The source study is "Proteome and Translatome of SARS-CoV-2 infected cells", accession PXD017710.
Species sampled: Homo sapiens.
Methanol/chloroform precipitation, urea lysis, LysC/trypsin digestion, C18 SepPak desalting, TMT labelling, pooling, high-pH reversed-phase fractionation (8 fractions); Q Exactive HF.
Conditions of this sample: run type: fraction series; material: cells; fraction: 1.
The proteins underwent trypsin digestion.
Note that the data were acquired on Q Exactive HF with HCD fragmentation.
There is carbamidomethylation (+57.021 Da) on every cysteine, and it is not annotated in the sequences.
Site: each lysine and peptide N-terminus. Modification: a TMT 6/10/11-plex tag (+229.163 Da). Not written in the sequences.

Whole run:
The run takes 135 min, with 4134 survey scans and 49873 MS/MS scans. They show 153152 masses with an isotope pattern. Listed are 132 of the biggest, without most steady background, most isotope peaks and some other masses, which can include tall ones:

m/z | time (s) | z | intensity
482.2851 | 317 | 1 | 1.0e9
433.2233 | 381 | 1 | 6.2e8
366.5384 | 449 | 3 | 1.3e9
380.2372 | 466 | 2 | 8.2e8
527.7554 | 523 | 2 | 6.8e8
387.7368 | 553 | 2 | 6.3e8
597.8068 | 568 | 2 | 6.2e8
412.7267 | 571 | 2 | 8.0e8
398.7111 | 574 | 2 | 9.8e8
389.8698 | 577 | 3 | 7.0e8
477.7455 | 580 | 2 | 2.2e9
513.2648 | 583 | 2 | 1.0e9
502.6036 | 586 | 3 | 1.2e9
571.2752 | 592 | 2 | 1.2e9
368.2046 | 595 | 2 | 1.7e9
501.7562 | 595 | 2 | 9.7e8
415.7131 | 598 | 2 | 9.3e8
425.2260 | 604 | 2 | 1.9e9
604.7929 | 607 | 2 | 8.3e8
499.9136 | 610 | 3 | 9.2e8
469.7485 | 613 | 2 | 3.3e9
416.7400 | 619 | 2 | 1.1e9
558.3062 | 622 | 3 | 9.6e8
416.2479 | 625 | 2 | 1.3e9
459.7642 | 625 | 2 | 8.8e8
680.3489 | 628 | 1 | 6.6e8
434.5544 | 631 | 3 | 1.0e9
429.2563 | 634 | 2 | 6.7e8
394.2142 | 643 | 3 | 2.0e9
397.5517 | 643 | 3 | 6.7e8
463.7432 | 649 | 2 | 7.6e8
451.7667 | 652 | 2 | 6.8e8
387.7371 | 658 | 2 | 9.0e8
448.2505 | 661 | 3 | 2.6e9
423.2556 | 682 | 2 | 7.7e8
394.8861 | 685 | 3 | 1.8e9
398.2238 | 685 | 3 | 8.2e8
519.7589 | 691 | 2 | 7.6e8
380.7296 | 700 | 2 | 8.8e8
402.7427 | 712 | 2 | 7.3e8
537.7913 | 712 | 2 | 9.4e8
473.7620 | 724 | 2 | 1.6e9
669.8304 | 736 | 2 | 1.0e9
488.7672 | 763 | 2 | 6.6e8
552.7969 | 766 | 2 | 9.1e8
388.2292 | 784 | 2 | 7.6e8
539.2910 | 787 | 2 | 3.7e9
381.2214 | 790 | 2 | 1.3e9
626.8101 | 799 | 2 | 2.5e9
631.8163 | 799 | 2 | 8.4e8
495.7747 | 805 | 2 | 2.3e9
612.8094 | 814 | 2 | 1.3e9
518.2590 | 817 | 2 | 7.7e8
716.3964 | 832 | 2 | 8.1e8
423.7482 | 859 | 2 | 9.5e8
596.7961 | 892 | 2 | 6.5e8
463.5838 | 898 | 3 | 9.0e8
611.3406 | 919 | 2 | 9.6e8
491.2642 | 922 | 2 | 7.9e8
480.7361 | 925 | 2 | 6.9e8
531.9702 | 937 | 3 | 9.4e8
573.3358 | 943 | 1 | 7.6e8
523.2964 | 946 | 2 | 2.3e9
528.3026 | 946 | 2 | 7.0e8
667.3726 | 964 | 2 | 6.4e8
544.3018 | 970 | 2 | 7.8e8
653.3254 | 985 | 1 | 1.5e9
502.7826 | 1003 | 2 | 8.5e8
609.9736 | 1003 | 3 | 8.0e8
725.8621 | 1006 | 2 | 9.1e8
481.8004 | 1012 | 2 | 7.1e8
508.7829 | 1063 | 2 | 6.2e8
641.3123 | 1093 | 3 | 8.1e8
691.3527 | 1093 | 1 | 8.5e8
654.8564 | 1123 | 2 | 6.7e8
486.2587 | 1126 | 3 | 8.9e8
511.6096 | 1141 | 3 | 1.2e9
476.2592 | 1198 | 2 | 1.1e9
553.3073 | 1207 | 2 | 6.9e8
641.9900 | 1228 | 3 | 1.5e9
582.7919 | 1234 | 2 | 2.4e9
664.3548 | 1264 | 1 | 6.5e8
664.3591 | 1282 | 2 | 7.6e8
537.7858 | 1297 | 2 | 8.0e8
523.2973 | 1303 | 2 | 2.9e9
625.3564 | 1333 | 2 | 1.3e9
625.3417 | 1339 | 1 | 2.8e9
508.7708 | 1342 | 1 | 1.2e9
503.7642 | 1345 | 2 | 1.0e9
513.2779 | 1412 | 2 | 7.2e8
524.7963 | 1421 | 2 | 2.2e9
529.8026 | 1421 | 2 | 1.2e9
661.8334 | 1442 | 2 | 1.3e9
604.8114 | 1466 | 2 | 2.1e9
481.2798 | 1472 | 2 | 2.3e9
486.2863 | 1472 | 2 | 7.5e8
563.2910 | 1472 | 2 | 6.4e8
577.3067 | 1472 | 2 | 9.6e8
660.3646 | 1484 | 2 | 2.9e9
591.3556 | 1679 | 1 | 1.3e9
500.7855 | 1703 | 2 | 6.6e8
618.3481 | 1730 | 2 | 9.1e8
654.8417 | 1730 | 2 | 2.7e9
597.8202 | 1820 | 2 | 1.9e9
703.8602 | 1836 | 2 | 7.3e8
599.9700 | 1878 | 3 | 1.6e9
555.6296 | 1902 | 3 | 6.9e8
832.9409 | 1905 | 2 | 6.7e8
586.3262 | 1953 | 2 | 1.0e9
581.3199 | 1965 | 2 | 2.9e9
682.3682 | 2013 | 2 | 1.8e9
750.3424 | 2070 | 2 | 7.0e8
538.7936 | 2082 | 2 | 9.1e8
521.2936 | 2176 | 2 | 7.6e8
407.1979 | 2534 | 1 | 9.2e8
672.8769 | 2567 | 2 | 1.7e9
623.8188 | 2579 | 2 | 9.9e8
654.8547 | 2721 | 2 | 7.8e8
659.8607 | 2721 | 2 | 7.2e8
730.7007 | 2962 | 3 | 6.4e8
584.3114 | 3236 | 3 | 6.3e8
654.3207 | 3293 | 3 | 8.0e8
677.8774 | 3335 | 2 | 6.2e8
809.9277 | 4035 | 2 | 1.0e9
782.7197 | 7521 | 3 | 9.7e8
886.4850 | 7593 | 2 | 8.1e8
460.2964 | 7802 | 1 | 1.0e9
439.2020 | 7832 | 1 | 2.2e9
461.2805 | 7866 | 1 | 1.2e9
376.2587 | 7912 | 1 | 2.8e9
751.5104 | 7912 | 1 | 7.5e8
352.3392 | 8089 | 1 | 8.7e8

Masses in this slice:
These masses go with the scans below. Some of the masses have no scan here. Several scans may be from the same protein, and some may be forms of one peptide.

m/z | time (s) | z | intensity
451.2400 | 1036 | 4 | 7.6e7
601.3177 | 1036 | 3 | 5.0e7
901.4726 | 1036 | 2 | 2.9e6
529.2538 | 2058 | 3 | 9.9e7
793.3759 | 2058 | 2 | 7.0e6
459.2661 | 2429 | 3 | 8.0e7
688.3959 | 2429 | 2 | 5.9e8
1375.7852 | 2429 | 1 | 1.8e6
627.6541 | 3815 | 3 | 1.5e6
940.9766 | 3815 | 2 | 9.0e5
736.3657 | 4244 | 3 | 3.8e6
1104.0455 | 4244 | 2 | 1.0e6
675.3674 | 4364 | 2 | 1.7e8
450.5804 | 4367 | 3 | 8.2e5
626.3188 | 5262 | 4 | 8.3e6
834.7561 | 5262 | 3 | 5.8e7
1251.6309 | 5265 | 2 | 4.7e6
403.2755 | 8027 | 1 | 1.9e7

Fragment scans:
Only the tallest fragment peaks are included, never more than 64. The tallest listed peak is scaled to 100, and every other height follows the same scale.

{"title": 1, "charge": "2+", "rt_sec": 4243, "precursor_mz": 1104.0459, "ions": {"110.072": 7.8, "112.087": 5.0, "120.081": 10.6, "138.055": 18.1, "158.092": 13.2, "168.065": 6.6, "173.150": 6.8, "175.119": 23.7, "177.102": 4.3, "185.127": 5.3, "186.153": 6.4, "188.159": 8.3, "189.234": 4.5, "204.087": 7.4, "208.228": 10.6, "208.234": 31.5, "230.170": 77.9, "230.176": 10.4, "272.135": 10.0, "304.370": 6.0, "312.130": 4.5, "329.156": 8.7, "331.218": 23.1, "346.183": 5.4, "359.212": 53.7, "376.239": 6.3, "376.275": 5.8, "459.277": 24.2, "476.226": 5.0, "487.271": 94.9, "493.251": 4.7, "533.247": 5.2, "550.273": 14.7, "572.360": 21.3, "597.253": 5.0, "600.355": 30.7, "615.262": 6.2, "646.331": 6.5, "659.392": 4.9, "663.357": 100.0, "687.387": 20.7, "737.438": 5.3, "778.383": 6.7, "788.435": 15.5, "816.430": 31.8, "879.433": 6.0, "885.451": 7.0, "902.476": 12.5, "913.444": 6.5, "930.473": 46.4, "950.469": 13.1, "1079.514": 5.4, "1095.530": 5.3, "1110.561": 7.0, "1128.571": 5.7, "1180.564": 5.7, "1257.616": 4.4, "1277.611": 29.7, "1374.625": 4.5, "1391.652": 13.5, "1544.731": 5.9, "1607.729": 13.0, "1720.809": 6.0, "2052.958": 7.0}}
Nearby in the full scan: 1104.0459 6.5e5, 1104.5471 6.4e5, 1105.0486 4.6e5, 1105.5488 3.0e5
Fragment assignments:
175.119: y1
346.183: y3
493.251: y4
550.273: y5
663.357: y6
778.383: y7
879.433: y8
950.469: y9
1079.514: y10
1180.564: y11
1277.611: y12
1391.652: y13
1607.729: y15
1720.809: y16
359.212: b1
487.271: b2
600.355: b3
687.387: b4
816.430: b5
930.473: b6
1128.571: b8
1257.616: b9
1544.731: b12
158.092: y1-NH3
272.135: y2-NH3
329.156: y3-NH3
476.226: y4-NH3
533.247: y5-NH3
646.331: y6-NH3
1374.625: y13-NH3
913.444: b6-NH3
1110.561: b8-H2O
331.218: a1
459.277: a2
572.360: a3
659.392: a4
788.435: a5
902.476: a6
1095.530: precursor-NH3 2+
615.262: int PTEATD
112.087: immonium R-NH3
120.081: immonium F
230.170: whole tag
Peptide: EQISENPTEATDIGFGNR, probability 0.99

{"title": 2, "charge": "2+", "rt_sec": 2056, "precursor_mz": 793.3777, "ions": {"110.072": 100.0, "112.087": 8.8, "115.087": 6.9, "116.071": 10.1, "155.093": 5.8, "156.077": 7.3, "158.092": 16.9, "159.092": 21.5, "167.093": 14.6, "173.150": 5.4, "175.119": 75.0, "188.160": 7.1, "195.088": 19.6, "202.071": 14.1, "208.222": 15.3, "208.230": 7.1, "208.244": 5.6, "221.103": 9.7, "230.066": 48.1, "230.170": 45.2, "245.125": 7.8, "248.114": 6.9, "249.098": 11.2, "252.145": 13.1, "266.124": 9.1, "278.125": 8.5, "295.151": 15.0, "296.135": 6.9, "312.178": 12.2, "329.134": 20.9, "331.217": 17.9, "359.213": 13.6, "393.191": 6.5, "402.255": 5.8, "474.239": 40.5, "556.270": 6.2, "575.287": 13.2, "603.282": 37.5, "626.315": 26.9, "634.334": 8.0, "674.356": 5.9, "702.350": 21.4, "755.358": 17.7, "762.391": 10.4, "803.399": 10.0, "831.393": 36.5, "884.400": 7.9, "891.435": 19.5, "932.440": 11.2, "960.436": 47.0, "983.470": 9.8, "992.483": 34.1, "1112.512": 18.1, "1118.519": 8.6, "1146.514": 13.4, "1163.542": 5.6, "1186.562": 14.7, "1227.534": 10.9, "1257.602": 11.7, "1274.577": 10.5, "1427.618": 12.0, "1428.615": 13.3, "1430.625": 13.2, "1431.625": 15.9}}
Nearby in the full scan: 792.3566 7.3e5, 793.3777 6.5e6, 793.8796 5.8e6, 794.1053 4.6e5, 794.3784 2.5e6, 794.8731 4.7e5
Fragment assignments:
175.119: y1
312.178: y2
626.315: y4
755.358: y5
884.400: y6
983.470: y7
1112.512: y8
1227.534: y9
359.213: b1
474.239: b2
603.282: b3
702.350: b4
831.393: b5
960.436: b6
1146.514: b7
1274.577: b8
158.092: y1-NH3
295.151: y2-NH3
331.217: a1
575.287: a3
674.356: a4
803.399: a5
932.440: a6
1118.519: a7
266.124: int QH
110.072: immonium H
112.087: immonium R-NH3
159.092: immonium W
230.170: whole tag
Peptide: EDEVEEWQHR, probability 0.99

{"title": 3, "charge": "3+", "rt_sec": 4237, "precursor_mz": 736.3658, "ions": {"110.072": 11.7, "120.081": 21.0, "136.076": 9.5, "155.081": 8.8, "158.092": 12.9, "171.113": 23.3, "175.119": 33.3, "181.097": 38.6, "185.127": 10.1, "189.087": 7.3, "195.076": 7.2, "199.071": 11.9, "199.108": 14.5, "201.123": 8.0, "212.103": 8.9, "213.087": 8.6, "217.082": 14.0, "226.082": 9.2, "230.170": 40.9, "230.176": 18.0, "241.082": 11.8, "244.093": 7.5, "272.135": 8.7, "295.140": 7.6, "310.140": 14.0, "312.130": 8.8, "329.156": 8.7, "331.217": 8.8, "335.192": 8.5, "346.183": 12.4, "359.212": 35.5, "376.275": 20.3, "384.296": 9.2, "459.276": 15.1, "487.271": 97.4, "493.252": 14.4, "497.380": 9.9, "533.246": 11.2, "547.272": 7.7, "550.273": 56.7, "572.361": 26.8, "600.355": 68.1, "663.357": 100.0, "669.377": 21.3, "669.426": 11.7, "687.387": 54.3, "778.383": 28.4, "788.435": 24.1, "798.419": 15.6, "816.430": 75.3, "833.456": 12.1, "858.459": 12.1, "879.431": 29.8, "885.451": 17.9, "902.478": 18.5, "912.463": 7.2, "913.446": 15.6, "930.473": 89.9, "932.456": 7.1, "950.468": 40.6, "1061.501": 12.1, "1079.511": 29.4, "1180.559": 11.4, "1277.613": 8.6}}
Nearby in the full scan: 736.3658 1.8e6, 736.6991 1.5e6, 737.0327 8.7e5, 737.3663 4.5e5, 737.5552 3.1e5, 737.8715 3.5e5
Same neutral mass as scan 1, at another charge and at about the same time. Shared peaks include that scan's y5, y6, y7, y8, y9, y10, y11 and y12.
Fragment assignments:
175.119: y1
346.183: y3
493.252: y4
550.273: y5
663.357: y6
778.383: y7
879.431: y8
950.468: y9
1079.511: y10
1180.559: y11
1277.613: y12
359.212: b1
487.271: b2
600.355: b3
687.387: b4
816.430: b5
930.473: b6
158.092: y1-NH3
272.135: y2-NH3
329.156: y3-NH3
533.246: y5-NH3
932.456: y9-H2O
1061.501: y10-H2O
669.377: b4-H2O
798.419: b5-H2O
912.463: b6-H2O
913.446: b6-NH3
331.217: a1
459.276: a2
572.361: a3
788.435: a5
902.478: a6
171.113: int IG
181.097: int PT-H2O
189.087: int SE-CO
199.071: int SE-H2O
199.108: int PT
201.123: int IS
212.103: int NP
217.082: int SE
226.082: int EN-H2O
244.093: int EN
120.081: immonium F
230.170: whole tag
Peptide: EQISENPTEATDIGFGNR, probability 0.99

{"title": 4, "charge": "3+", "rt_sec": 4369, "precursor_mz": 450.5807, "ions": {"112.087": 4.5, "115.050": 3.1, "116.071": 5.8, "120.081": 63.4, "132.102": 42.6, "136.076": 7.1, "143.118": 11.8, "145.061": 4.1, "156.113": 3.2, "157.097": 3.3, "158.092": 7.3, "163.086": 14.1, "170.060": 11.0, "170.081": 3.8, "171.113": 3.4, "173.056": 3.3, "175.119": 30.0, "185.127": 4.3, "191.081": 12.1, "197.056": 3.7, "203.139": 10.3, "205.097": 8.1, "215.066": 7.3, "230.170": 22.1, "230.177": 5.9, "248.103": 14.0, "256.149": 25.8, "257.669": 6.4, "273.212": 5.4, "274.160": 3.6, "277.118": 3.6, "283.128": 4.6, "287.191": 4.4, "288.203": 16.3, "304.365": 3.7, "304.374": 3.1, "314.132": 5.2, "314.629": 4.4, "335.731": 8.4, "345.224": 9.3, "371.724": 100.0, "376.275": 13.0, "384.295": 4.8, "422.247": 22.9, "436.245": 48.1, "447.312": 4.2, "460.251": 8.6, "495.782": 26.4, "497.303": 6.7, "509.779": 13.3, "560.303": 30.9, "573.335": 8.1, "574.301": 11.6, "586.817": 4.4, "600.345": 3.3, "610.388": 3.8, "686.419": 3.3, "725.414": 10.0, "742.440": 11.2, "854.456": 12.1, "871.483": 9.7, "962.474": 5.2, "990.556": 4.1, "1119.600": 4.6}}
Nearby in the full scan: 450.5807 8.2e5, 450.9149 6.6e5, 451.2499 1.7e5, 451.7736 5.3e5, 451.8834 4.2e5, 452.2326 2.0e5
Fragment assignments:
132.102: y1
203.139: y2
257.669: b2 2+
742.440: b4
371.724: b4 2+
871.483: b5
436.245: b5 2+
509.779: b6 2+
574.301: b7 2+
185.127: y2-H2O
497.303: b2-NH3
610.388: b3-NH3
725.414: b4-NH3
854.456: b5-NH3
277.118: int EF
112.087: immonium R-NH3
120.081: immonium F
230.170: whole tag
Peptide: QRIDEFEAL, probability 0.99

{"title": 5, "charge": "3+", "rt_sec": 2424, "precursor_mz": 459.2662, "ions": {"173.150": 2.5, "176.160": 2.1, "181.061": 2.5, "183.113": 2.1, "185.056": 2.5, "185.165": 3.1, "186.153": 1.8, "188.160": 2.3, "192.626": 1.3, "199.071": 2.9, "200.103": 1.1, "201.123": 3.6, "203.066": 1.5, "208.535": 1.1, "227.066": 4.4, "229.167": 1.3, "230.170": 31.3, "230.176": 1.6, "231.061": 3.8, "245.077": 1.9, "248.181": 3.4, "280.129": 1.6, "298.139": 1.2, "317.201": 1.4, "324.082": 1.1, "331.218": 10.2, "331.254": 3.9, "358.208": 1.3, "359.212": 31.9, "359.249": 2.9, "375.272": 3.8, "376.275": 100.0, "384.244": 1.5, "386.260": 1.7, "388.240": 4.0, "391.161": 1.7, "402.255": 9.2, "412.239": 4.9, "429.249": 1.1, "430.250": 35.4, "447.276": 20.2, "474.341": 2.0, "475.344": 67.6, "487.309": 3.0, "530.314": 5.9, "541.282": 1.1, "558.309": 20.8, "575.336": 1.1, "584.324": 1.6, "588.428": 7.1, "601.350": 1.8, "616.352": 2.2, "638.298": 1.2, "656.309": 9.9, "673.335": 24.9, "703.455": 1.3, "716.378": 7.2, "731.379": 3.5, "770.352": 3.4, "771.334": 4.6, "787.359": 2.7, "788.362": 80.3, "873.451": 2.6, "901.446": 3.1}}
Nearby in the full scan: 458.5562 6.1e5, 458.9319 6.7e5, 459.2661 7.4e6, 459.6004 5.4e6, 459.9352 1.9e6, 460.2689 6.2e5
Fragment assignments:
376.275: y1
475.344: y2
588.428: y3
703.455: y4
359.212: b1
430.250: b2
558.309: b3
673.335: b4
788.362: b5
901.446: b6
359.249: y1-NH3
412.239: b2-H2O
541.282: b3-NH3
656.309: b4-NH3
770.352: b5-H2O
771.334: b5-NH3
331.218: a1
402.255: a2
530.314: a3
873.451: a6
200.103: int AQ
203.066: int DD-CO
231.061: int DD
230.170: whole tag
Peptide: EAQDDLVK, probability 0.99

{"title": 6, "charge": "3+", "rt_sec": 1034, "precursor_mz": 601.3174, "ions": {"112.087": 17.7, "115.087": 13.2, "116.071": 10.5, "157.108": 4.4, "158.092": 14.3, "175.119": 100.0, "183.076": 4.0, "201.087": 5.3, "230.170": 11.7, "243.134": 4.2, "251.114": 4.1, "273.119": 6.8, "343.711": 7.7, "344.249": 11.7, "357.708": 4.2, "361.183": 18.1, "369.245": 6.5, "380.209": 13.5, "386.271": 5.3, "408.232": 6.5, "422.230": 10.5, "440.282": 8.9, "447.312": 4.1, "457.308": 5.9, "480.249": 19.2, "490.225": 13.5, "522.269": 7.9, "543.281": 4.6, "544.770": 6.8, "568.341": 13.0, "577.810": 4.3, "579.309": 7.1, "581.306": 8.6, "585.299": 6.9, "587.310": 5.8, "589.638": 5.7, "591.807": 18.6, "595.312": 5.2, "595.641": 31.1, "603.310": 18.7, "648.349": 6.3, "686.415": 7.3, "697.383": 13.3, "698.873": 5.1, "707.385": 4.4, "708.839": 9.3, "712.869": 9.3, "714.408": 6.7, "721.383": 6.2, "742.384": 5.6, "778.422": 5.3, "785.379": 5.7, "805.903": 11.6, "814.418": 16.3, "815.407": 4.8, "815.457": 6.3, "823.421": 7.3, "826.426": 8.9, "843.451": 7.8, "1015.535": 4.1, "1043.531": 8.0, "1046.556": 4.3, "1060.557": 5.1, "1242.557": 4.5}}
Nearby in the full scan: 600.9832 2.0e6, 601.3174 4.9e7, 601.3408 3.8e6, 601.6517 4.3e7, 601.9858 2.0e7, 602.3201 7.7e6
Fragment assignments:
175.119: y1
361.183: y3
490.225: y4
603.310: y5
380.209: y6 2+
480.249: y8 2+
544.770: y9 2+
708.839: y12 2+
386.271: b1
457.308: b2
714.408: b4
357.708: b4 2+
843.451: b5
422.230: b5 2+
1043.531: b7
522.269: b7 2+
721.383: b10 2+
814.418: b12 2+
157.108: y1-H2O
158.092: y1-NH3
273.119: y2-NH3
585.299: y5-H2O
742.384: y6-NH3
440.282: b2-NH3
568.341: b3-NH3
697.383: b4-NH3
826.426: b5-NH3
591.807: b8-NH3 2+
648.349: b9-NH3 2+
712.869: b10-NH3 2+
805.903: b12-NH3 2+
686.415: a4
815.457: a5
1015.535: a7
595.312: precursor-H2O 3+
595.641: precursor-NH3 3+
183.076: int EA-H2O
201.087: int EA
243.134: int LE
112.087: immonium R-NH3
230.170: whole tag
Peptide: RAQEEAERLEADR, probability 0.99

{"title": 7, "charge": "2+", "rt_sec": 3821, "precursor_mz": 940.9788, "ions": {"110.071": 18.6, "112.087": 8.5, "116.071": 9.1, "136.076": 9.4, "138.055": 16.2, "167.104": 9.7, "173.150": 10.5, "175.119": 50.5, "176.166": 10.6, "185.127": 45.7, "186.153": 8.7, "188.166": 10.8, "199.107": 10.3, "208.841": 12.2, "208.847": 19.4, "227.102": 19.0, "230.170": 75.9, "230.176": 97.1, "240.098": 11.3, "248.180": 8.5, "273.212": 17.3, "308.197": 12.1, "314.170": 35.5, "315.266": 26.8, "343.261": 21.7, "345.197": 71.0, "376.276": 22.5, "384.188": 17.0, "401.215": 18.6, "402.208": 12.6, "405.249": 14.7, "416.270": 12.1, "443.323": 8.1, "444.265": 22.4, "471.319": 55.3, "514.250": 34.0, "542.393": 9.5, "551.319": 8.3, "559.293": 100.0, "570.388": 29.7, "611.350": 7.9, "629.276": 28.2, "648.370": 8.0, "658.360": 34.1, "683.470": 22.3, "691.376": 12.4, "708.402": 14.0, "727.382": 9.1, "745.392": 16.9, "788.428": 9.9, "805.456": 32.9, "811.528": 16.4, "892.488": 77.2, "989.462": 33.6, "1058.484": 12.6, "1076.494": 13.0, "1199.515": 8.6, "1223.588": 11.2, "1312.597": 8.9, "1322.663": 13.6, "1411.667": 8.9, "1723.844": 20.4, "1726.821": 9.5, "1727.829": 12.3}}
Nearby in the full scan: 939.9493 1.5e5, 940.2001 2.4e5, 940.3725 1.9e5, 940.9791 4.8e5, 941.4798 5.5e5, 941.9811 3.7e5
Fragment assignments:
175.119: y1
401.215: y3
611.350: y5
708.402: y6
805.456: y7
892.488: y8
1223.588: y11
1322.663: y12
345.197: b1
444.265: b2
559.293: b3
658.360: b4
745.392: b5
989.462: b7
1076.494: b8
384.188: y3-NH3
691.376: y6-NH3
788.428: y7-NH3
727.382: b5-H2O
1058.484: b8-H2O
416.270: a2
199.107: int PE-CO
227.102: int PE
308.197: int PPL
314.170: int VDV
405.249: int PPPL
112.087: immonium R-NH3
230.170: whole tag
Peptide: DVDVSEDSPPPLPER, probability 0.99

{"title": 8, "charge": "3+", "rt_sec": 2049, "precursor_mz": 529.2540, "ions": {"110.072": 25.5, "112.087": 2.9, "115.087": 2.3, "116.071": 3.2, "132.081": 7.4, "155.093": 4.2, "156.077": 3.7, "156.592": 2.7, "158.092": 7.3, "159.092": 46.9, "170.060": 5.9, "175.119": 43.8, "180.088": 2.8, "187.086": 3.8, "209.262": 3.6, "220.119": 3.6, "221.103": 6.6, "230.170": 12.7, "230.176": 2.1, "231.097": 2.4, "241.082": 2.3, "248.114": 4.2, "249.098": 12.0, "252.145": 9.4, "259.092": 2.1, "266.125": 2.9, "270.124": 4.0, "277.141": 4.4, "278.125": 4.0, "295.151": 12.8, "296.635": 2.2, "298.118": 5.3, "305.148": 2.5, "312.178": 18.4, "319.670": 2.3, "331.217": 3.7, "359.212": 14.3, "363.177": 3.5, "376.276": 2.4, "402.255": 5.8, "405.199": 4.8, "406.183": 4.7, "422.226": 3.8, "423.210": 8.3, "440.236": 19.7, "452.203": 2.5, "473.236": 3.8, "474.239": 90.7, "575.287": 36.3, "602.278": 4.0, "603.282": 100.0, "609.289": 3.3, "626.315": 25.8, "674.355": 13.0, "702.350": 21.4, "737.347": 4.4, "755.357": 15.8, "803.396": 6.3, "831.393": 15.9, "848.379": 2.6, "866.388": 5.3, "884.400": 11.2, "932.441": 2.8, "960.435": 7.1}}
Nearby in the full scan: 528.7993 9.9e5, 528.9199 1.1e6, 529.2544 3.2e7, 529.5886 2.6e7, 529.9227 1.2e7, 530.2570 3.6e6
Same neutral mass as scan 2, in a different charge state and at about the same time. The peaks in common include scan 2's b4, b5, b6, y1, y2, y4, y5 and y6.
Fragment assignments:
175.119: y1
312.178: y2
156.592: y2 2+
440.236: y3
626.315: y4
755.357: y5
884.400: y6
359.212: b1
474.239: b2
603.282: b3
702.350: b4
831.393: b5
960.435: b6
158.092: y1-NH3
295.151: y2-NH3
422.226: y3-H2O
423.210: y3-NH3
609.289: y4-NH3
305.148: y4-NH3 2+
737.347: y5-H2O
866.388: y6-H2O
331.217: a1
575.287: a3
674.355: a4
803.396: a5
932.441: a6
231.097: int EE-CO
241.082: int EE-H2O
259.092: int EE
266.125: int QH
452.203: int WQH
110.072: immonium H
112.087: immonium R-NH3
159.092: immonium W
230.170: whole tag
Peptide: EDEVEEWQHR, probability 0.99

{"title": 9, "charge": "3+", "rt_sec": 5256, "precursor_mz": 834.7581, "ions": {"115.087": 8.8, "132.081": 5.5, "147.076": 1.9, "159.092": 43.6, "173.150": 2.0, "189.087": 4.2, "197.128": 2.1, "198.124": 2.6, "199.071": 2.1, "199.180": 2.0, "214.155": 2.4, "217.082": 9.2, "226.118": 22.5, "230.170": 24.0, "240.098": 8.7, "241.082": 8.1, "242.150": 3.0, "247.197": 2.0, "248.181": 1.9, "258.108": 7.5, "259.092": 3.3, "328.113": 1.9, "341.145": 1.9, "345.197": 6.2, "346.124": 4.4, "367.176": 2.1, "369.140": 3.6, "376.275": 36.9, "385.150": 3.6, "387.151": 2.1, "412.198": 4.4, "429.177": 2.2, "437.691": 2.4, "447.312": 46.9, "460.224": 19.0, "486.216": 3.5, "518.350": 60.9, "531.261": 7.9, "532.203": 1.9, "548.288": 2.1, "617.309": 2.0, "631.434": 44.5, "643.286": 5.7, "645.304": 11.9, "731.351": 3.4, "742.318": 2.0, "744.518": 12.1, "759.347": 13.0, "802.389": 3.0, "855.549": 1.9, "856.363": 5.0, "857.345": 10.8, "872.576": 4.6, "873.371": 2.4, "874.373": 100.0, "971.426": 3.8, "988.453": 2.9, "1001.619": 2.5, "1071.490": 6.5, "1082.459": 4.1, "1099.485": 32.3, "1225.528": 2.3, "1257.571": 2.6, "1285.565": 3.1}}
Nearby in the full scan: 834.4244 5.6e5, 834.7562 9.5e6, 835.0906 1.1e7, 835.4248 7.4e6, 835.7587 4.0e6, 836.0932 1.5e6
Fragment assignments:
376.275: y1
447.312: y2
518.350: y3
631.434: y4
744.518: y5
872.576: y6
1001.619: y7
345.197: b1
460.224: b2
531.261: b3
645.304: b4
759.347: b5
874.373: b6
971.426: b7
1099.485: b8
1285.565: b9
855.549: y6-NH3
742.318: b5-NH3
856.363: b6-H2O
857.345: b6-NH3
1082.459: b8-NH3
617.309: a4
731.351: a5
1071.490: a8
1257.571: a9
189.087: int SE-CO
198.124: int PQ-CO
199.071: int SE-H2O
214.155: int QL-CO
217.082: int SE
226.118: int PQ
240.098: int EQ-H2O
241.082: int EE-H2O
242.150: int QL
258.108: int EQ
259.092: int EE
328.113: int SEE-H2O
341.145: int DPQ
346.124: int SEE
369.140: int EEQ-H2O
387.151: int EEQ
412.198: int PQW
532.203: int WSEE
159.092: immonium W
230.170: whole tag
Peptide: DDANNDPQWSEEQLIAAK, probability 0.99

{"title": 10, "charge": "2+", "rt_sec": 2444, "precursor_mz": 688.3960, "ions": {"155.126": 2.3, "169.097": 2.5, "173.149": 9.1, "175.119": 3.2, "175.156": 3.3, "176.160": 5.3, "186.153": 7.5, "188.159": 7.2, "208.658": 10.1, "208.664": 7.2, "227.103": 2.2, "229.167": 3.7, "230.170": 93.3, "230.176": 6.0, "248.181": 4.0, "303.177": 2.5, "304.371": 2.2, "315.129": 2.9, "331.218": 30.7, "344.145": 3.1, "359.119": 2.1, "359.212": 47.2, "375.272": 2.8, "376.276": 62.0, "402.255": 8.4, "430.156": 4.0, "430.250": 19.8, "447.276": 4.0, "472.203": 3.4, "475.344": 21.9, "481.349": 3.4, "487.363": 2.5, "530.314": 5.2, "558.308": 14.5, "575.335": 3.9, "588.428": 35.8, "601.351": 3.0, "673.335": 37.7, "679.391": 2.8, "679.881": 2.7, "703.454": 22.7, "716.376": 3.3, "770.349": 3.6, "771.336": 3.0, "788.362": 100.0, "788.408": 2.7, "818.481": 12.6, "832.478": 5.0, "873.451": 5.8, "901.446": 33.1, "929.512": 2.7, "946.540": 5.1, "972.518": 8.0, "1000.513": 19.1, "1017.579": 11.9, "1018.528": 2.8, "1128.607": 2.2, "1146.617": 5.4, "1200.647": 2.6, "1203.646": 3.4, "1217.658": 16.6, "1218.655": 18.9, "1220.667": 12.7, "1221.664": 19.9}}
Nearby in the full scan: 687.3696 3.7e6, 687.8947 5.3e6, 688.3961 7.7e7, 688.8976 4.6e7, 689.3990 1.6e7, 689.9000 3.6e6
Same neutral mass as scan 5, at another charge and at about the same time. Shared peaks include that scan's b3, b4, b5, b6, y1, y2, y3 and y4.
Fragment assignments:
376.276: y1
475.344: y2
588.428: y3
703.454: y4
818.481: y5
946.540: y6
1017.579: y7
359.212: b1
430.250: b2
558.308: b3
673.335: b4
788.362: b5
901.446: b6
1000.513: b7
929.512: y6-NH3
770.349: b5-H2O
771.336: b5-NH3
331.218: a1
402.255: a2
530.314: a3
873.451: a6
972.518: a7
679.391: precursor-H2O 2+
679.881: precursor-NH3 2+
315.129: int AQD
344.145: int DDL
359.119: int QDD
430.156: int AQDD
472.203: int QDDL
230.170: whole tag
Peptide: EAQDDLVK, probability 0.99

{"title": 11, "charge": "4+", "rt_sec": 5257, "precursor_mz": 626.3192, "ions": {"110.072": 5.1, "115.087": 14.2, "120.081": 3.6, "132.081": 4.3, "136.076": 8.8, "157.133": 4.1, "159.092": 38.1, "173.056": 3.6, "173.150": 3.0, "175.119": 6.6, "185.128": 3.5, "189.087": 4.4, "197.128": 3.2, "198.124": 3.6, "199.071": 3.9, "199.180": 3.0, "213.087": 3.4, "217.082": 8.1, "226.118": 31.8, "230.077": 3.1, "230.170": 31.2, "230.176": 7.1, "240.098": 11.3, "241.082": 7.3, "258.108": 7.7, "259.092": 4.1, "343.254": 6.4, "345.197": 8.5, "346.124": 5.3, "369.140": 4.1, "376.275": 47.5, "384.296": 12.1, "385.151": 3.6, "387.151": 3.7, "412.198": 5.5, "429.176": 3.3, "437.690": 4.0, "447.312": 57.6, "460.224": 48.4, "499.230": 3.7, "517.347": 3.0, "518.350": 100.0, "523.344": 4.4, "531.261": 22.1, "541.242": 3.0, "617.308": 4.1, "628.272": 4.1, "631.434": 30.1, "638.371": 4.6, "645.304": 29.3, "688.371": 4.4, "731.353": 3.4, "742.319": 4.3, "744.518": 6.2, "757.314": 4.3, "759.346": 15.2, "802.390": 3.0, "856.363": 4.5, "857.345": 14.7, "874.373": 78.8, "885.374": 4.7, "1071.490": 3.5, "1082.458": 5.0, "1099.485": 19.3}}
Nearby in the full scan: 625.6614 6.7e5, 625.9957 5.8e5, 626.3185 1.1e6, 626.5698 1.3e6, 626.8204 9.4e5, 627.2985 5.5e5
The same neutral mass as scan 9, at another charge and at about the same time. The peaks in common include scan 9's b5, b6, b8, y1, y2, y3, y4 and y5.
Fragment assignments:
376.275: y1
447.312: y2
518.350: y3
631.434: y4
744.518: y5
345.197: b1
460.224: b2
531.261: b3
645.304: b4
759.346: b5
874.373: b6
1099.485: b8
628.272: b4-NH3
742.319: b5-NH3
856.363: b6-H2O
857.345: b6-NH3
1082.458: b8-NH3
617.308: a4
731.353: a5
1071.490: a8
157.133: int IA-CO
185.128: int IA
189.087: int SE-CO
198.124: int PQ-CO
199.071: int SE-H2O
213.087: int DP
217.082: int SE
226.118: int PQ
230.077: int ND
240.098: int EQ-H2O
241.082: int EE-H2O
258.108: int EQ
259.092: int EE
346.124: int SEE
369.140: int EEQ-H2O
387.151: int EEQ
412.198: int PQW
499.230: int PQWS
757.314: int PQWSEE
159.092: immonium W
230.170: whole tag
Peptide: DDANNDPQWSEEQLIAAK, probability 0.99

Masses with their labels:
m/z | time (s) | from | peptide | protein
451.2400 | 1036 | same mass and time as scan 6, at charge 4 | RAQEEAERLEADR | EZR
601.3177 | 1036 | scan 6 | RAQEEAERLEADR | EZR
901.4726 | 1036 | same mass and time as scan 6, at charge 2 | RAQEEAERLEADR | EZR
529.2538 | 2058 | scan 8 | EDEVEEWQHR | EZR
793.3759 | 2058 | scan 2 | EDEVEEWQHR | EZR
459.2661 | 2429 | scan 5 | EAQDDLVK | EZR
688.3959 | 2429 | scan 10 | EAQDDLVK | EZR
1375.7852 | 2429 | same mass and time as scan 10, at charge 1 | EAQDDLVK | EZR
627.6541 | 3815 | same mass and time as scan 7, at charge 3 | DVDVSEDSPPPLPER | PTPN12
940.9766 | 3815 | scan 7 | DVDVSEDSPPPLPER | PTPN12
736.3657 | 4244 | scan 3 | EQISENPTEATDIGFGNR | PTPN12
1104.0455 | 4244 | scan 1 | EQISENPTEATDIGFGNR | PTPN12
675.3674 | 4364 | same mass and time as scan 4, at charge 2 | QRIDEFEAL | EZR
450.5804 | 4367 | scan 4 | QRIDEFEAL | EZR
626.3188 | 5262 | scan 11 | DDANNDPQWSEEQLIAAK | PAICS
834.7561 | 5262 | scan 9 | DDANNDPQWSEEQLIAAK | PAICS
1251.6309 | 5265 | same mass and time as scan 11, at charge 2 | DDANNDPQWSEEQLIAAK | PAICS
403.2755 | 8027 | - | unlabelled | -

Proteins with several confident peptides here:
- Scans 1, 3 and 7: 2 peptides of Tyrosine-protein phosphatase non-receptor type 12 (PTPN12, Q05209). These scans cover residues 666-680 and 748-765 of its 780 residues.
- Scans 2, 4, 5, 6, 8 and 10: 4 peptides of Ezrin (EZR, P15311). These scans cover residues 381-393, 439-448, 451-458 and 578-586 of its 586 residues.